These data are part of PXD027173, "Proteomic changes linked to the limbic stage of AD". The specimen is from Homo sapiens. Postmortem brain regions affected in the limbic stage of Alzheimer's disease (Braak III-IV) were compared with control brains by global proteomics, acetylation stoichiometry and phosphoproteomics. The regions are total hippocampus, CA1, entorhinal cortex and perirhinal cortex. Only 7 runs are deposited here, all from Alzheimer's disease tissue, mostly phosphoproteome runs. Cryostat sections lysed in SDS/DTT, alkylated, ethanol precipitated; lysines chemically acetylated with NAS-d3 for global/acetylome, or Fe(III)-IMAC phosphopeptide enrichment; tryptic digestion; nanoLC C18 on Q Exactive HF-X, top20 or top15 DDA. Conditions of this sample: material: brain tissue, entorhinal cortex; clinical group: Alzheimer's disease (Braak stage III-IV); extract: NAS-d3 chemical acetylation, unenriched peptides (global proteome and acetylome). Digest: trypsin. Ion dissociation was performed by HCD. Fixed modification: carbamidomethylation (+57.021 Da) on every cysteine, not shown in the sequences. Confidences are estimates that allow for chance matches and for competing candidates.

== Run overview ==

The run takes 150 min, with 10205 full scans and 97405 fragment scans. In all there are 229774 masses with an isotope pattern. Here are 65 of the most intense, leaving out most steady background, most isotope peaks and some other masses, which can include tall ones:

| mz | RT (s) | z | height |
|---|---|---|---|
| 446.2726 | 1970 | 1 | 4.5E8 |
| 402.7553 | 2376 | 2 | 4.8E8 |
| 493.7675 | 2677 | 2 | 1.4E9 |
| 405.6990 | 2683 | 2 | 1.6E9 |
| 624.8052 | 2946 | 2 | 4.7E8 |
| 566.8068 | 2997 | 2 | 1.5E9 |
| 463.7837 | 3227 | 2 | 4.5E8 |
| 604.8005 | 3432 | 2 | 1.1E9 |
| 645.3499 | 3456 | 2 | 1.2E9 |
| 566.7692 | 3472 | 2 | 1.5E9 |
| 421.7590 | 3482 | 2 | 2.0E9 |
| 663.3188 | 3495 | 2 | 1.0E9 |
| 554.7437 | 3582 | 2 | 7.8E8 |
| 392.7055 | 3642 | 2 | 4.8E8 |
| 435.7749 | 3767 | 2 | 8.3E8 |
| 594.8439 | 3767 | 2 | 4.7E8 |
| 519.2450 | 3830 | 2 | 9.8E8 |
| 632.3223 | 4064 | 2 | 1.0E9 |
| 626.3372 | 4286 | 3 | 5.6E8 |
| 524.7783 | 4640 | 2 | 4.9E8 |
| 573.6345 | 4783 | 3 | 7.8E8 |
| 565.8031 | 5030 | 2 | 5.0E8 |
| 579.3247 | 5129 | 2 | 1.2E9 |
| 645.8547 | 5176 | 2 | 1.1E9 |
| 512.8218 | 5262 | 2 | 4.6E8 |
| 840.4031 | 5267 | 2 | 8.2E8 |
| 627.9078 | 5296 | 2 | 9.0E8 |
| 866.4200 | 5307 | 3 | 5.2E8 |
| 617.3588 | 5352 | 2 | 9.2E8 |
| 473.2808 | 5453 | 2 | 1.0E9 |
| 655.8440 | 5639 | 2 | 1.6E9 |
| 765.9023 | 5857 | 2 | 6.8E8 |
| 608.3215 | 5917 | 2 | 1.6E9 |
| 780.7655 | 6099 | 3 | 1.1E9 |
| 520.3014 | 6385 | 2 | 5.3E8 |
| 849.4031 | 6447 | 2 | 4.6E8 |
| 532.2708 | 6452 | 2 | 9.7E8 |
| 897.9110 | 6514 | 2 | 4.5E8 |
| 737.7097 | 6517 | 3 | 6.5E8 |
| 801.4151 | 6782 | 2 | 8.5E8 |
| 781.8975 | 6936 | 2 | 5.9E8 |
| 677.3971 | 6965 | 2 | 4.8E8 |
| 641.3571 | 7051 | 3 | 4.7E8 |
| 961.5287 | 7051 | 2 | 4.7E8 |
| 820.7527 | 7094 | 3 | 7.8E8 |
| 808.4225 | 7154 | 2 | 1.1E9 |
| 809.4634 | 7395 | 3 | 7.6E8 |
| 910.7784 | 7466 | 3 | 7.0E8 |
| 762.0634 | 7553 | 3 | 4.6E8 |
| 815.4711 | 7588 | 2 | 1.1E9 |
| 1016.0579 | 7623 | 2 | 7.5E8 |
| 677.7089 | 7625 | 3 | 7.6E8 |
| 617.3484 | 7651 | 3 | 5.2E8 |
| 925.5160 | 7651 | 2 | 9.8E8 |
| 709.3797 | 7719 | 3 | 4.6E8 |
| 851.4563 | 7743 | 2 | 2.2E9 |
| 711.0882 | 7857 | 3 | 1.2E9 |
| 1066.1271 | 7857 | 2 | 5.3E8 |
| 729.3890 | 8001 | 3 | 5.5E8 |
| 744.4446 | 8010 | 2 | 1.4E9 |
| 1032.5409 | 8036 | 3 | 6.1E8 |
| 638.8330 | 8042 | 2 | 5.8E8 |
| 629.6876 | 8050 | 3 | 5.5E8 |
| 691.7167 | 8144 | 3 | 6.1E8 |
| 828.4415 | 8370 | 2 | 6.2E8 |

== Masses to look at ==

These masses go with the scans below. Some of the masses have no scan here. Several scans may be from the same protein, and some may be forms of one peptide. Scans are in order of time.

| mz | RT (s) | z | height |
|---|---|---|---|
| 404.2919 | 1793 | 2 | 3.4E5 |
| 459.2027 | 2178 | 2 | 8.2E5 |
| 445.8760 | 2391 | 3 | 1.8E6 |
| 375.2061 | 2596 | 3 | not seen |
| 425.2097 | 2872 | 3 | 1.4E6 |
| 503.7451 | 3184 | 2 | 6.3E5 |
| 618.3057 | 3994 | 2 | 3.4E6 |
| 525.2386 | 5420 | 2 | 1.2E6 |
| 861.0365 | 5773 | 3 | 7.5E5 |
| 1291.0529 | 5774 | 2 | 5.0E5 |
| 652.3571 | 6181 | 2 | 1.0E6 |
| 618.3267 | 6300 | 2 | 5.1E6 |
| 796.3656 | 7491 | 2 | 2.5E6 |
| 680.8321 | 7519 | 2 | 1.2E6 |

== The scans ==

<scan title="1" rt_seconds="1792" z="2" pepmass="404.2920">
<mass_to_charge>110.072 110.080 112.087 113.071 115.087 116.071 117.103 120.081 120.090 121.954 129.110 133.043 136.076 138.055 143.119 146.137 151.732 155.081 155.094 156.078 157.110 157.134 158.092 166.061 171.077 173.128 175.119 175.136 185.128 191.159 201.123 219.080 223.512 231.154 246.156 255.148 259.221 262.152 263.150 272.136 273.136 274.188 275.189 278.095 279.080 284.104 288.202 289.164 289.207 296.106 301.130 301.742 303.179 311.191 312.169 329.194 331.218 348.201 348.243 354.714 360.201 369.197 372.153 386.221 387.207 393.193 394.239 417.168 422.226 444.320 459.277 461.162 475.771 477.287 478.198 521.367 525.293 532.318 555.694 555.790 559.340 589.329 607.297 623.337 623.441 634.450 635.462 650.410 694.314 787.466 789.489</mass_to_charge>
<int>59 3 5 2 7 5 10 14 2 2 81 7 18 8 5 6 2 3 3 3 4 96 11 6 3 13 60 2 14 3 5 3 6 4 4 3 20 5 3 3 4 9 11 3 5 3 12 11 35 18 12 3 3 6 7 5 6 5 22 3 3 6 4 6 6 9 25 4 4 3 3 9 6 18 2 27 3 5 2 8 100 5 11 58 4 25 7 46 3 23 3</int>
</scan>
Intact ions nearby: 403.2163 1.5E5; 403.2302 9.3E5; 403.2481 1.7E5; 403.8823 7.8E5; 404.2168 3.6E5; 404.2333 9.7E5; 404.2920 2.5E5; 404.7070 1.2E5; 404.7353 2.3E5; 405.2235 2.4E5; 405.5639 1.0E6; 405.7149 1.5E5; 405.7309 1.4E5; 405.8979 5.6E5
Fragment ions: no assignments
Hits: not identified

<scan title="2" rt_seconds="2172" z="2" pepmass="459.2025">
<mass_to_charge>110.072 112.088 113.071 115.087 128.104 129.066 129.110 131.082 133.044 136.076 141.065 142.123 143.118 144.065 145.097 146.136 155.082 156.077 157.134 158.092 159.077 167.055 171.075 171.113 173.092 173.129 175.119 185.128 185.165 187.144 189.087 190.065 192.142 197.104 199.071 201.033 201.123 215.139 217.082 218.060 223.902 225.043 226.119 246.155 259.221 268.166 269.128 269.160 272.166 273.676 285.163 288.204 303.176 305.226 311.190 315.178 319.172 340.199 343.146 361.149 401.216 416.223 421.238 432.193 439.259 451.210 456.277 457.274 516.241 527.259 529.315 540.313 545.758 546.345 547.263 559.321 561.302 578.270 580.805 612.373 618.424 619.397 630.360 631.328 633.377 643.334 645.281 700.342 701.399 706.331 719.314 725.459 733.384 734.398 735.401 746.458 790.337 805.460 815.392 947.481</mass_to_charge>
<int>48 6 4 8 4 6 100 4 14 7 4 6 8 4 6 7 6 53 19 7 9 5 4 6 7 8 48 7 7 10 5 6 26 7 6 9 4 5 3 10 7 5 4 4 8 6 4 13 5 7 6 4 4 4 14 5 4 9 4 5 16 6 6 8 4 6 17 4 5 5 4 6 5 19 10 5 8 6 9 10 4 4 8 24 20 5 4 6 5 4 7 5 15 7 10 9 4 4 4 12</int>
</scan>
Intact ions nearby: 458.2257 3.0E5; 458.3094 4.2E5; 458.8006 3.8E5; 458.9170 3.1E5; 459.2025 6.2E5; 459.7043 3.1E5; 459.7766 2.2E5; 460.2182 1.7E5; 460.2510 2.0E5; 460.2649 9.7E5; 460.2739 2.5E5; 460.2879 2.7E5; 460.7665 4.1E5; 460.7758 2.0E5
Fragment ions: 156.08 y1 +H; 269.16 y2 +L; 340.20 y3 +A; 439.26 y4 +V; 540.31 y5 +T; 700.34 y6 +C; 218.06 b2 +GC; 190.07 a2; 110.07 imm(H); 133.04 imm(C(cam))
Hits:
* GCCTVALH: probable, 90%
From: Syntaphilin (SNPH, O15079)

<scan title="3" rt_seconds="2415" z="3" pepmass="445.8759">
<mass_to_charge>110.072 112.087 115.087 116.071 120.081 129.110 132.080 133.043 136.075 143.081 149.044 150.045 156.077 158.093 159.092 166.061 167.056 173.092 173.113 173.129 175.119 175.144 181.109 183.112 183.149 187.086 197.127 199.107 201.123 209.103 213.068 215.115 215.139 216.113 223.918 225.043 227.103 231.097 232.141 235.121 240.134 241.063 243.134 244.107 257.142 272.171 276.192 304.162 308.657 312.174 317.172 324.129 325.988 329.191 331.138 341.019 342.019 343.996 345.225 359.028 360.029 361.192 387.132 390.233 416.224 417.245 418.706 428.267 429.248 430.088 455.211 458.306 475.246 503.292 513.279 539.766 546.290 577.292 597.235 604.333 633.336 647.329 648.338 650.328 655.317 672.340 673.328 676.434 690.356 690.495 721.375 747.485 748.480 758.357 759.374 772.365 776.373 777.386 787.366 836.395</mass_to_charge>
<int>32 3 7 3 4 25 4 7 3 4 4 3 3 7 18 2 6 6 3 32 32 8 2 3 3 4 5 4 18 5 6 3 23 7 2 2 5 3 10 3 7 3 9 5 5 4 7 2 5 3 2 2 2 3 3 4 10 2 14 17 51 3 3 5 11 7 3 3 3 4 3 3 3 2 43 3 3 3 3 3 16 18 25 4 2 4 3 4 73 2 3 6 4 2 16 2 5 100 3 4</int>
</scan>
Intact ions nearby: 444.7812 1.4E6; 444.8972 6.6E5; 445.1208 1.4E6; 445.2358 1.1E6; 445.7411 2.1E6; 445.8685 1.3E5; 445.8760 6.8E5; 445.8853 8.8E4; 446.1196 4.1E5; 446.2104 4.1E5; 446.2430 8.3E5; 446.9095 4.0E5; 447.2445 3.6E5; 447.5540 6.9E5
Fragment ions: 175.12 y1 +R; 272.17 y2 +P; 329.19 y3 +G; 416.22 y4 +S; 513.28 y5 +P; 257.14 y5(2+); 650.33 y6 +H; 721.38 y7 +A; 361.19 y7(2+); 836.40 y8 +D; 418.71 y8(2+); 475.25 y9(2+) +L; 539.77 y10(2+) +E; 387.13 b3 +CPE; 158.09 y1-NH3; 597.24 b5-H2O; 133.04 a1; 110.07 imm(H); 112.09 imm(R-NH3)
Hits:
* CPELDAHPSGPR: confident, 99%
From: Syntaphilin (SNPH, O15079)
Further peaks fit a co-eluting peptide: LETEIER/2 at m/z 445.24, with 243.13 b2; 304.16 y2; 417.25 y3; 546.29 y4; 647.33 y5; 776.37 y6

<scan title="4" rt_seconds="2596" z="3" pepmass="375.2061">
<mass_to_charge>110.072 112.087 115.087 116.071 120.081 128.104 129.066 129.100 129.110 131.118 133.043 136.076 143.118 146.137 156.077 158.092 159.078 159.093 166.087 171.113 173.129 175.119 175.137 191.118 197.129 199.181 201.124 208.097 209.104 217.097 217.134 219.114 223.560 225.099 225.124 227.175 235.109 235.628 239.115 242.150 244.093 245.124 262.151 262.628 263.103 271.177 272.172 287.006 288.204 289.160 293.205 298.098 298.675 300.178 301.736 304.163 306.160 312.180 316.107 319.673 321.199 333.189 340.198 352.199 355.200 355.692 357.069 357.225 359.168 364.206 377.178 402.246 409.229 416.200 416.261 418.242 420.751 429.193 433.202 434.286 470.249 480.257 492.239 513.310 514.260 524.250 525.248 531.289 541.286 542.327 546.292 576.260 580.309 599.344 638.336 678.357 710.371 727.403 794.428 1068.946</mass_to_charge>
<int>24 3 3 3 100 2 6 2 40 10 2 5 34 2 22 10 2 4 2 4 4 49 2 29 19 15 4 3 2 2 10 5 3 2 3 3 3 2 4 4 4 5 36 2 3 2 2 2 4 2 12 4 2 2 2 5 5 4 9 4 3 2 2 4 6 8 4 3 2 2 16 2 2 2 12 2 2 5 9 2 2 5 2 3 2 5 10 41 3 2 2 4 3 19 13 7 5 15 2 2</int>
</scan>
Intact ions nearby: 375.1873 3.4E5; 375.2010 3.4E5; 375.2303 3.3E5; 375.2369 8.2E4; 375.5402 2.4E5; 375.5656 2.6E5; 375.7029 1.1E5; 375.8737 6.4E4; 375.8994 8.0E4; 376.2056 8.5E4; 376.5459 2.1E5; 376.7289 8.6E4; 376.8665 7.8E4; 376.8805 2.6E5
Fragment ions: 175.12 y1 +R; 262.15 y2 +S; 333.19 y3 +A; 470.25 y4 +H; 235.63 y4(2+); 541.29 y5 +A; 638.34 y6 +P; 319.67 y6(2+); 242.15 b2 +LQ; 158.09 y1-NH3; 245.12 y2-NH3; 225.12 b2-NH3; 110.07 imm(H); 112.09 imm(R-NH3); 120.08 imm(F)
Hits:
* LQPFPAHASR: confident, 99%
From: Isoform 5 of ARF GTPase-activating protein GIT2 (GIT2, Q14161-5) (or a close relative)

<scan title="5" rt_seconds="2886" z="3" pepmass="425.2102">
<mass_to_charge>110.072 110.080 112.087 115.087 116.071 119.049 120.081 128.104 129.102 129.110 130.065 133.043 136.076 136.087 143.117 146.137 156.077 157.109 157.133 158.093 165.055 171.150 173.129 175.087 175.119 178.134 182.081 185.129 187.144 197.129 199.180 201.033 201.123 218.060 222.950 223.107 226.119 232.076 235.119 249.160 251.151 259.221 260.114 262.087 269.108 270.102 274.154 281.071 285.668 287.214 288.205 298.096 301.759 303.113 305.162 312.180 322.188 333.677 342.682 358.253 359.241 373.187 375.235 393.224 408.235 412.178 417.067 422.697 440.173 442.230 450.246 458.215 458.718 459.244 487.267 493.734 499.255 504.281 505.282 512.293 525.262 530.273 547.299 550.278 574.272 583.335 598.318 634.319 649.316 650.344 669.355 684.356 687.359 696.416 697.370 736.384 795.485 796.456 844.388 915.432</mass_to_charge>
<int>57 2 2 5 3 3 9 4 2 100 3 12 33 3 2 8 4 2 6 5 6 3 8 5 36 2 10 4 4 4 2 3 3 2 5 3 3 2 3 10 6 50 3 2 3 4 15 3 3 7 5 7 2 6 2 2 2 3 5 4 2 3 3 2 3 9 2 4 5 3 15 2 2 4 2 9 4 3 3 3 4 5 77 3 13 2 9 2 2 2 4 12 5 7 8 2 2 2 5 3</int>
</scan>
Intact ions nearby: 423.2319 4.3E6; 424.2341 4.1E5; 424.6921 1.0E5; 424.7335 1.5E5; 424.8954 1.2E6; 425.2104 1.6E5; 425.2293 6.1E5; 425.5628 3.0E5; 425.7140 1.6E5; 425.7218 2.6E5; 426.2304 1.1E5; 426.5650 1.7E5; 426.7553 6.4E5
Against scan 2, this peptide measures about 356.22 Da heavier. Shared peaks include scan 2's b2. Shifted by that mass: scan 2's y1 to 512.29 (y4 here), y3 to 696.42 (y6 here), y4 to 795.49 (y7 here).
Fragment ions: 175.12 y1 +R; 288.21 y2 +I; 375.24 y3 +S; 512.29 y4 +H; 696.42 y6 +AL; 795.49 y7 +V; 218.06 b2 +GC; 157.11 y1-H2O; 158.09 y1-NH3; 110.07 imm(H); 112.09 imm(R-NH3); 133.04 imm(C(cam))
Hits:
* GCCTVALHSIR: confident, 99%
From: Syntaphilin (SNPH, O15079)

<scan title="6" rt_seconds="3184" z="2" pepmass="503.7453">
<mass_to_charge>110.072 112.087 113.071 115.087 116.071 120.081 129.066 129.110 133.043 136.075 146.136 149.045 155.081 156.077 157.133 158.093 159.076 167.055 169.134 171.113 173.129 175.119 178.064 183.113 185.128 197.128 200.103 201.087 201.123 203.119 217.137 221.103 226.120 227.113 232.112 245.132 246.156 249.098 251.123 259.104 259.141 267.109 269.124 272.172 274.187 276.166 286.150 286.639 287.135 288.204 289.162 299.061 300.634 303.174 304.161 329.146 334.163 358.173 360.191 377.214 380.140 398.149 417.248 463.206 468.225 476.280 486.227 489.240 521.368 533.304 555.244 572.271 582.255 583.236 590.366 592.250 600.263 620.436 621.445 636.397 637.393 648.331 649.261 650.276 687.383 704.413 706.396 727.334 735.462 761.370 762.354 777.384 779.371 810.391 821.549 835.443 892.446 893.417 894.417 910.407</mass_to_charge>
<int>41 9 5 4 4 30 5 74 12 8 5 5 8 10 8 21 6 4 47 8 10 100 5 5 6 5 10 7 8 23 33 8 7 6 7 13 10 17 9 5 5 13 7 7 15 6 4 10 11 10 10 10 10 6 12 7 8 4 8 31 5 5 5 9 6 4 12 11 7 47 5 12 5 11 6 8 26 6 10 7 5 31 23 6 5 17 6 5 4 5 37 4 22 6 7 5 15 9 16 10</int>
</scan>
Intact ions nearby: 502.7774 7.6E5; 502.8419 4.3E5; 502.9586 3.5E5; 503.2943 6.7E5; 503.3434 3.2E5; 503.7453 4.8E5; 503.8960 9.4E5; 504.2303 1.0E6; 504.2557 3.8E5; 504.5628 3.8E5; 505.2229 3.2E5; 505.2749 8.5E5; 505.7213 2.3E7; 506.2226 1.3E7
Fragment ions: 175.12 y1 +R; 289.16 y2 +N; 489.24 y4 +AE; 649.26 y5 +C; 762.35 y6 +L; 245.13 b2 +LM; 158.09 y1-NH3; 217.14 a2; 112.09 imm(R-NH3); 133.04 imm(C(cam))
Hits:
* LMLCAENR: likely, 70%
From: Diacylglycerol kinase eta (DGKH, Q86XP1), if the peptide is right

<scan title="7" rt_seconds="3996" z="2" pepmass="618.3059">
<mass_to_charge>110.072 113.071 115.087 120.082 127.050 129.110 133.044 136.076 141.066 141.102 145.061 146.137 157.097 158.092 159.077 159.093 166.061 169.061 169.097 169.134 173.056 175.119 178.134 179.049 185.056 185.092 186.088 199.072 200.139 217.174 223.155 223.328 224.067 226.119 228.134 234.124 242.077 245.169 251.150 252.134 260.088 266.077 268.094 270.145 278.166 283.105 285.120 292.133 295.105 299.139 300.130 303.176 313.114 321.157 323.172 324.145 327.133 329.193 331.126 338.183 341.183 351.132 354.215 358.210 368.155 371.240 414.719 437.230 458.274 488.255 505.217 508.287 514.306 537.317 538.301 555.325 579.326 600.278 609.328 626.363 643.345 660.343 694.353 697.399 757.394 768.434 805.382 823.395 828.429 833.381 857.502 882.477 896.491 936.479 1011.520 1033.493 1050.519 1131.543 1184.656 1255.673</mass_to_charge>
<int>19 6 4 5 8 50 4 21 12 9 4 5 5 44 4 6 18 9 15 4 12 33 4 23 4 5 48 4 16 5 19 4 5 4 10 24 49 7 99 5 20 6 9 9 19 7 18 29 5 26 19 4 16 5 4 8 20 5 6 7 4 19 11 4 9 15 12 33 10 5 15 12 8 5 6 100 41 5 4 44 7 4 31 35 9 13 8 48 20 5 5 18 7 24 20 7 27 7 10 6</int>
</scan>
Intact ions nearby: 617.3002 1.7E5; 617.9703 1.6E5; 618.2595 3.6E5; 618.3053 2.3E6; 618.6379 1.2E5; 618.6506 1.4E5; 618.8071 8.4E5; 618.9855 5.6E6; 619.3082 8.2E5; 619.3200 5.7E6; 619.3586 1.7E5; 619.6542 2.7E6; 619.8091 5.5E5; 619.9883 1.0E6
Fragment ions: 175.12 y1 +R; 338.18 y2 +Y; 508.29 y4 +GI; 579.33 y5 +A; 694.35 y6 +D; 823.40 y7 +E; 936.48 y8 +I; 1050.52 y9 +N; 186.09 b2 +NA; 300.13 b3 +N; 321.16 y2-NH3; 805.38 y7-H2O; 1033.49 y9-NH3; 169.06 b2-NH3; 283.11 b3-NH3; 158.09 a2; 136.08 imm(Y)
Hits:
* NANIEDAGIYR: confident, 99%
From: Neural cell adhesion molecule 2 (NCAM2, O15394)

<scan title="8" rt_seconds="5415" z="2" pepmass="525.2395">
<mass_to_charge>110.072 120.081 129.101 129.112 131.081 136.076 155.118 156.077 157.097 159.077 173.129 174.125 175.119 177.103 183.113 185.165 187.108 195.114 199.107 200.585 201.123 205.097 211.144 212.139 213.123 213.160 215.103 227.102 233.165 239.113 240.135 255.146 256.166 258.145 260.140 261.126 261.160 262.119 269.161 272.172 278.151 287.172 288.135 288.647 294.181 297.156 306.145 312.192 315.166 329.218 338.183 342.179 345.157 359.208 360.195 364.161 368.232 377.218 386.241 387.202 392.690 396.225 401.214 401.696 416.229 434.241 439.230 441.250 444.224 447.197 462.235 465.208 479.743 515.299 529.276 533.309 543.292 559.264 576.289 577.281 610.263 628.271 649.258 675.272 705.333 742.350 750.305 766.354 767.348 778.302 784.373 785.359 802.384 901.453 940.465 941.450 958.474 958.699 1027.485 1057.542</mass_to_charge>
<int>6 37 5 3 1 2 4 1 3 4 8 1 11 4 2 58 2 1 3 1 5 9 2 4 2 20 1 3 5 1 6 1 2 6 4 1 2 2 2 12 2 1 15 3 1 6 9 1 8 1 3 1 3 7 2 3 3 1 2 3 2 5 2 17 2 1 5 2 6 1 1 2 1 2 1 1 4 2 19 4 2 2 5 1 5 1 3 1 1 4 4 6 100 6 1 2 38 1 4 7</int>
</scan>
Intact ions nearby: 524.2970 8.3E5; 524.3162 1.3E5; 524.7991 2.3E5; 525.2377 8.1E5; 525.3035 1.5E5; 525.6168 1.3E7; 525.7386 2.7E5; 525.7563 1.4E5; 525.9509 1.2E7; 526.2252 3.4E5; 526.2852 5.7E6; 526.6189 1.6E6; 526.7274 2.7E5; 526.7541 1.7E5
Fragment ions: no assignments
Hits: unidentified

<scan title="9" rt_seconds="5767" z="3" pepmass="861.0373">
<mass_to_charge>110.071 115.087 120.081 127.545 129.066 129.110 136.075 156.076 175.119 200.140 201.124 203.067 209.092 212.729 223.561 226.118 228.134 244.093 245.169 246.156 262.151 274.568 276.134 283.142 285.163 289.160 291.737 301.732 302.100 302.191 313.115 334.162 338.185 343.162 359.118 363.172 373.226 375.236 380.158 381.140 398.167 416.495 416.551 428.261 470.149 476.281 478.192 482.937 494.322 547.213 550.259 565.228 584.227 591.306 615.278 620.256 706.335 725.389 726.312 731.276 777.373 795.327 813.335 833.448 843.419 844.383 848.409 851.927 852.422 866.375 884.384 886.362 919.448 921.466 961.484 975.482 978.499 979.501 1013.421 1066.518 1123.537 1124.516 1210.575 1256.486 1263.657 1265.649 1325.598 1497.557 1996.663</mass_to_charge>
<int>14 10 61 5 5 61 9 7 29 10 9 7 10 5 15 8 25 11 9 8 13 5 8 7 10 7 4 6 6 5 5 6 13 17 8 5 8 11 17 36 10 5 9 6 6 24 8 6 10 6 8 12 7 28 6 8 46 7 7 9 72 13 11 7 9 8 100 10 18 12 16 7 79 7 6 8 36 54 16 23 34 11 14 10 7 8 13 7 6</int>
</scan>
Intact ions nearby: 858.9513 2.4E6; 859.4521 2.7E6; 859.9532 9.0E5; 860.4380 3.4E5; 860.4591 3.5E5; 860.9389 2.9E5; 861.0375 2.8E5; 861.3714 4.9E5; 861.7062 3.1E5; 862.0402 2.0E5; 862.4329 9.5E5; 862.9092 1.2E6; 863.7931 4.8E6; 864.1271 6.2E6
Fragment ions: 175.12 y1 +R; 262.15 y2 +S; 375.24 y3 +L; 476.28 y4 +T; 591.31 y5 +D; 706.34 y6 +D; 777.37 y7 +A; 848.41 y8 +A; 919.45 y9 +A; 1066.52 y10 +F; 1123.54 y11 +G; 1210.58 y12 +S; 1325.60 y13 +D; 226.12 b2 +QP; 283.14 b3 +G; 398.17 b4 +D; 726.31 b8; 813.34 b9 +S; 884.38 b10 +A; 1013.42 b11 +E; 1256.49 b14 +DGA; 209.09 b2-NH3; 380.16 b4-H2O; 381.14 b4-NH3; 478.19 b5-NH3; 565.23 b6-NH3; 795.33 b9-H2O; 866.38 b10-H2O; 1497.56 b17-H2O; 129.07 int(GA); 201.12 int(LS); 203.07 int(DS); 244.09 int(DGA); 276.13 int(GFA); 302.10 int(EDG); 359.12 int(DGAD); 120.08 imm(F)
Hits:
* QPGDPSSGSAEDGADSGFAAADDTLSR: confident, 99%
From: Syntaphilin (SNPH, O15079)

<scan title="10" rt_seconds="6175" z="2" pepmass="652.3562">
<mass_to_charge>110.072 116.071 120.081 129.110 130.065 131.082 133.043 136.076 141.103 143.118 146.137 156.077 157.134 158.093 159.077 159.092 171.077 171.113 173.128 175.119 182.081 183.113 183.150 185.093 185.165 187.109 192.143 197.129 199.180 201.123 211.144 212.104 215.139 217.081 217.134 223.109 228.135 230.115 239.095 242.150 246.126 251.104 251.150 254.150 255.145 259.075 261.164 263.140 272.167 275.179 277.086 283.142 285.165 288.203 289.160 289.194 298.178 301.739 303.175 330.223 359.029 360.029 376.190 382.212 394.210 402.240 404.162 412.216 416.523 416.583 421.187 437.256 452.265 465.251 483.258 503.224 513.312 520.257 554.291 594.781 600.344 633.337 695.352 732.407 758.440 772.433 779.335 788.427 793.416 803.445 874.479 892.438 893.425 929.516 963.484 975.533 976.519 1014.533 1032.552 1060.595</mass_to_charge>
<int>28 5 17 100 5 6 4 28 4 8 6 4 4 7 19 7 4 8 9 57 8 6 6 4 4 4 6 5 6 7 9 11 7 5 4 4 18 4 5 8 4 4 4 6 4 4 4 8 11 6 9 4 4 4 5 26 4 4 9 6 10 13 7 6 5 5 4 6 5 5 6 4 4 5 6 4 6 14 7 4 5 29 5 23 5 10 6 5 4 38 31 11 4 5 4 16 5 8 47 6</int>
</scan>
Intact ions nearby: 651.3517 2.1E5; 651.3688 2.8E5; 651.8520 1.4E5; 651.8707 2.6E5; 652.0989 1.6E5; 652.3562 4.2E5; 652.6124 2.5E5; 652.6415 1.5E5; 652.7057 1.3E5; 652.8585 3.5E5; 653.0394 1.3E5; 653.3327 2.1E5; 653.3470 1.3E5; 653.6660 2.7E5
Fragment ions: 175.12 y1 +R; 421.19 y3 +MD; 520.26 y4 +V; 633.34 y5 +I; 732.41 y6 +V; 803.45 y7 +A; 874.48 y8 +A; 975.53 y9 +T; 1032.55 y10 +G; 159.08 b2 +TG; 158.09 y1-NH3; 404.16 y3-NH3; 503.22 y4-NH3; 1014.53 y10-H2O; 254.15 b3-H2O; 412.22 b5-H2O; 483.26 b6-H2O; 554.29 b7-H2O; 131.08 a2; 212.10 int(GTA-H2O); 228.14 int(GLG); 230.12 int(GTA); 242.15 int(AAV)
Hits:
* TGLGTAAVIVMDR: confident, 99%
From: NADH dehydrogenase [ubiquinone] flavoprotein 1, mitochondrial (NDUFV1, P49821)

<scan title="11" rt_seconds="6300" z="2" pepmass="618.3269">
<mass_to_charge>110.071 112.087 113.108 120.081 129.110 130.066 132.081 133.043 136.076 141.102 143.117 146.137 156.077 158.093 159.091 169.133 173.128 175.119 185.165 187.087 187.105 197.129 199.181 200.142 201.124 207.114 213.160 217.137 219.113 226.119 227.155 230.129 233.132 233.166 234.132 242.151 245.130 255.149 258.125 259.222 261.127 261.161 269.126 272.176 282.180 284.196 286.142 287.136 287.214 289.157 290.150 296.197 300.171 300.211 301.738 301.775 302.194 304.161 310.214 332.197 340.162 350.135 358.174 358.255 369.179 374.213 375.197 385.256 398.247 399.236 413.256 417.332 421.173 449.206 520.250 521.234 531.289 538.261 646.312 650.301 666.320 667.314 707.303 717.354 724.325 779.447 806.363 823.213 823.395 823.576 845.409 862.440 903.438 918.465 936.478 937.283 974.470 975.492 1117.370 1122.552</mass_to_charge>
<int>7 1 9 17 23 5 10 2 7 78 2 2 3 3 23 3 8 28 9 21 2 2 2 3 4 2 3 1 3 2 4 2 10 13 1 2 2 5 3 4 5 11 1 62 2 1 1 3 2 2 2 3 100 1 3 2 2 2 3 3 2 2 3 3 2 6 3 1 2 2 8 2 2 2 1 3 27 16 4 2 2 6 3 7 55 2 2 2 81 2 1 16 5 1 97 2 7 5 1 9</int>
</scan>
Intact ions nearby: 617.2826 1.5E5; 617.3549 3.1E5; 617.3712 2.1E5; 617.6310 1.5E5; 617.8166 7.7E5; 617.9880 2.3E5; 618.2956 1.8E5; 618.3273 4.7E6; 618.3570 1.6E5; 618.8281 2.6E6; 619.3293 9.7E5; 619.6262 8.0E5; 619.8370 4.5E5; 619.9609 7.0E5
Fragment ions: 175.12 y1 +R; 304.16 y2 +E; 375.20 y3 +A; 538.26 y4 +Y; 724.33 y6 +GE; 823.40 y7 +V; 936.48 y8 +I; 1122.55 y9 +W; 300.17 b2 +IW; 413.26 b3 +I; 158.09 y1-NH3; 287.14 y2-NH3; 358.17 y3-NH3; 520.25 y4-H2O; 521.23 y4-NH3; 707.30 y6-NH3; 806.36 y7-NH3; 918.47 y8-H2O; 272.18 a2; 385.26 a3; 185.17 int(IV-CO); 213.16 int(IV); 286.14 int(VGE); 350.14 int(GEY); 399.24 int(WIV); 421.17 int(GEYA); 449.21 int(VGEY); 112.09 imm(R-NH3); 136.08 imm(Y); 159.09 imm(W)
Hits:
* IWIVGEYAER: confident, 99%
From: AP-1 complex subunit beta-1 (AP1B1, Q10567) (or a close relative)

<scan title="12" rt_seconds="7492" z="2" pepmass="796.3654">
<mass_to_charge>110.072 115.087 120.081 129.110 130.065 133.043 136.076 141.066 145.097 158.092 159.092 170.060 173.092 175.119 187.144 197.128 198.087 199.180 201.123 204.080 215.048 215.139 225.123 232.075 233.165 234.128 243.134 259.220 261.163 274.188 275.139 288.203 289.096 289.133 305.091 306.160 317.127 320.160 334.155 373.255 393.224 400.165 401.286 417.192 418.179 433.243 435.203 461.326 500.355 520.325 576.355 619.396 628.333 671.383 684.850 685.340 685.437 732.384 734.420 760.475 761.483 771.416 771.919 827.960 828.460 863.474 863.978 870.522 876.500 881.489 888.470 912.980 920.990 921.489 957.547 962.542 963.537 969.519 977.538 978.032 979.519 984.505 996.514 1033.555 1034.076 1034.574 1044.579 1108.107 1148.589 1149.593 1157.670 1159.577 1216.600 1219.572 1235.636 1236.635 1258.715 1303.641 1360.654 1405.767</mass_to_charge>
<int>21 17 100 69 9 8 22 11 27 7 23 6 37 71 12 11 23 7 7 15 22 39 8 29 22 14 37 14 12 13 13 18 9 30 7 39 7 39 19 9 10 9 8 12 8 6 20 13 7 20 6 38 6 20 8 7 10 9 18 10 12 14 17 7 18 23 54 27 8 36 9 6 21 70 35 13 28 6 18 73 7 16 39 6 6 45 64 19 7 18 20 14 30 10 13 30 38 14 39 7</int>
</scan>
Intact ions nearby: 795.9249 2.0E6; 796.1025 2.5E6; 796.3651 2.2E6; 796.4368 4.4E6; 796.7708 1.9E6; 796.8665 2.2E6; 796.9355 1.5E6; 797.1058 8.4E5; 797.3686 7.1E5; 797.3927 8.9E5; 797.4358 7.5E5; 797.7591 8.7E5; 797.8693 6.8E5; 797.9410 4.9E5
Fragment ions: 175.12 y1 +R; 274.19 y2 +V; 373.26 y3 +V; 520.33 y4 +F; 619.40 y5 +V; 734.42 y6 +D; 881.49 y7 +F; 996.51 y8 +D; 1159.58 y9 +Y; 1216.60 y10 +G; 1303.64 y11 +S; 1360.65 y12 +G; 232.08 b2 +AC; 289.10 b3 +G; 158.09 y1-NH3; 863.47 y7-H2O; 204.08 a2; 305.09 int(CGS); 120.08 imm(F); 133.04 imm(C(cam)); 136.08 imm(Y)
Hits:
* ACGSGYDFDVFVVR: confident, 99%
From: NADH dehydrogenase [ubiquinone] flavoprotein 1, mitochondrial (NDUFV1, P49821)

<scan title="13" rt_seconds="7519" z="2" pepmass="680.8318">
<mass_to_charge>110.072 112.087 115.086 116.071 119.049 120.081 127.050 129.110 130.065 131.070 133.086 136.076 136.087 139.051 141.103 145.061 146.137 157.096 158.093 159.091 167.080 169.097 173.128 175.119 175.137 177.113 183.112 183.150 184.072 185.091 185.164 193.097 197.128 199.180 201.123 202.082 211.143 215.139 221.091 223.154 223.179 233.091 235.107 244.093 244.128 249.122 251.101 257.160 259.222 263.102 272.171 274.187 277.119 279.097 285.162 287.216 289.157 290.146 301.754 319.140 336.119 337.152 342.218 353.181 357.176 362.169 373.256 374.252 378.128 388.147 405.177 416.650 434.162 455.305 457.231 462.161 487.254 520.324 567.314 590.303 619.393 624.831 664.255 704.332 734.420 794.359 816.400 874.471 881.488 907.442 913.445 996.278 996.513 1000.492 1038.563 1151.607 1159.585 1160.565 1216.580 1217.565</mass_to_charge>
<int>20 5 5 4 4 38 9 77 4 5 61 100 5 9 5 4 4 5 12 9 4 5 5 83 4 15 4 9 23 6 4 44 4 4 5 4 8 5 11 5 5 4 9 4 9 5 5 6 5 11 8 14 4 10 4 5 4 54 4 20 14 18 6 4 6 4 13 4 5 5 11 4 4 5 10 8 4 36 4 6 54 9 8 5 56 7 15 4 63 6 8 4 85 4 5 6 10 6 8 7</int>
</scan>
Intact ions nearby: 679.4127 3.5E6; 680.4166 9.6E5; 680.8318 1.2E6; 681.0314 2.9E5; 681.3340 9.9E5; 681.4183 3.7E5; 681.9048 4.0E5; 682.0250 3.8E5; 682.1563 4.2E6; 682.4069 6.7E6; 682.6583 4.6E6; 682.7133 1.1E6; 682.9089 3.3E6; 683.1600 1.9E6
Relative to scan 12, the neutral mass is about 231.07 Da lighter. Shared peaks include that scan's y2, y3, y4, y5, y6, y7, y8 and y9.
Fragment ions: 175.12 y1 +R; 274.19 y2 +V; 373.26 y3 +V; 520.32 y4 +F; 619.39 y5 +V; 734.42 y6 +D; 881.49 y7 +F; 996.51 y8 +D; 1159.59 y9 +Y; 145.06 b2 +GS; 202.08 b3 +G; 158.09 y1-NH3; 257.16 y2-NH3; 127.05 b2-H2O; 184.07 b3-H2O; 462.16 b5-H2O; 193.10 int(GY-CO); 221.09 int(GY); 235.11 int(DF-CO); 251.10 int(YD-CO); 263.10 int(DF); 279.10 int(YD); 336.12 int(GYD); 362.17 int(FDV); 378.13 int(DFD); 112.09 imm(R-NH3); 120.08 imm(F); 136.08 imm(Y)
Hits:
* GSGYDFDVFVVR: confident, 99%
From: NADH dehydrogenase [ubiquinone] flavoprotein 1, mitochondrial (NDUFV1, P49821)

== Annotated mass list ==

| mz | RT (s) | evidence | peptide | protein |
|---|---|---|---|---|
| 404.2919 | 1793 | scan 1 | unknown | - |
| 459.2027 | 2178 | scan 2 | GCCTVALH | SNPH |
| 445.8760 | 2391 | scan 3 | CPELDAHPSGPR | SNPH |
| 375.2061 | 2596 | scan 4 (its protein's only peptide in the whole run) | LQPFPAHASR | GIT2 (or a close relative) (rests on one peptide) |
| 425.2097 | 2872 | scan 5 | GCCTVALHSIR | SNPH |
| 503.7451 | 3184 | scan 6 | LMLCAENR (uncertain) | DGKH, if the peptide is right |
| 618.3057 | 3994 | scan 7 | NANIEDAGIYR | NCAM2 |
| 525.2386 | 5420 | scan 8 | unknown | - |
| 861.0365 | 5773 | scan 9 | QPGDPSSGSAEDGADSGFAAADDTLSR | SNPH |
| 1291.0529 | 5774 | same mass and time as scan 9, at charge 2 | QPGDPSSGSAEDGADSGFAAADDTLSR | SNPH |
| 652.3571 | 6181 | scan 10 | TGLGTAAVIVMDR | NDUFV1 |
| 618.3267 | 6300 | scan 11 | IWIVGEYAER | AP1B1 (or a close relative) |
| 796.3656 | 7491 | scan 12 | ACGSGYDFDVFVVR | NDUFV1 |
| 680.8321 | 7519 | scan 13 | GSGYDFDVFVVR | NDUFV1 |

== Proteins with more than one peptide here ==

- Scans 2, 3, 5 and 9: 4 peptides of Syntaphilin (SNPH, O15079). These scans cover residues 228-254, 348-359 and 463-473 of its 494 residues.
- Scans 10, 12 and 13: 3 peptides of NADH dehydrogenase [ubiquinone] flavoprotein 1, mitochondrial (NDUFV1, P49821). These scans cover residues 186-199 and 347-359 of its 464 residues.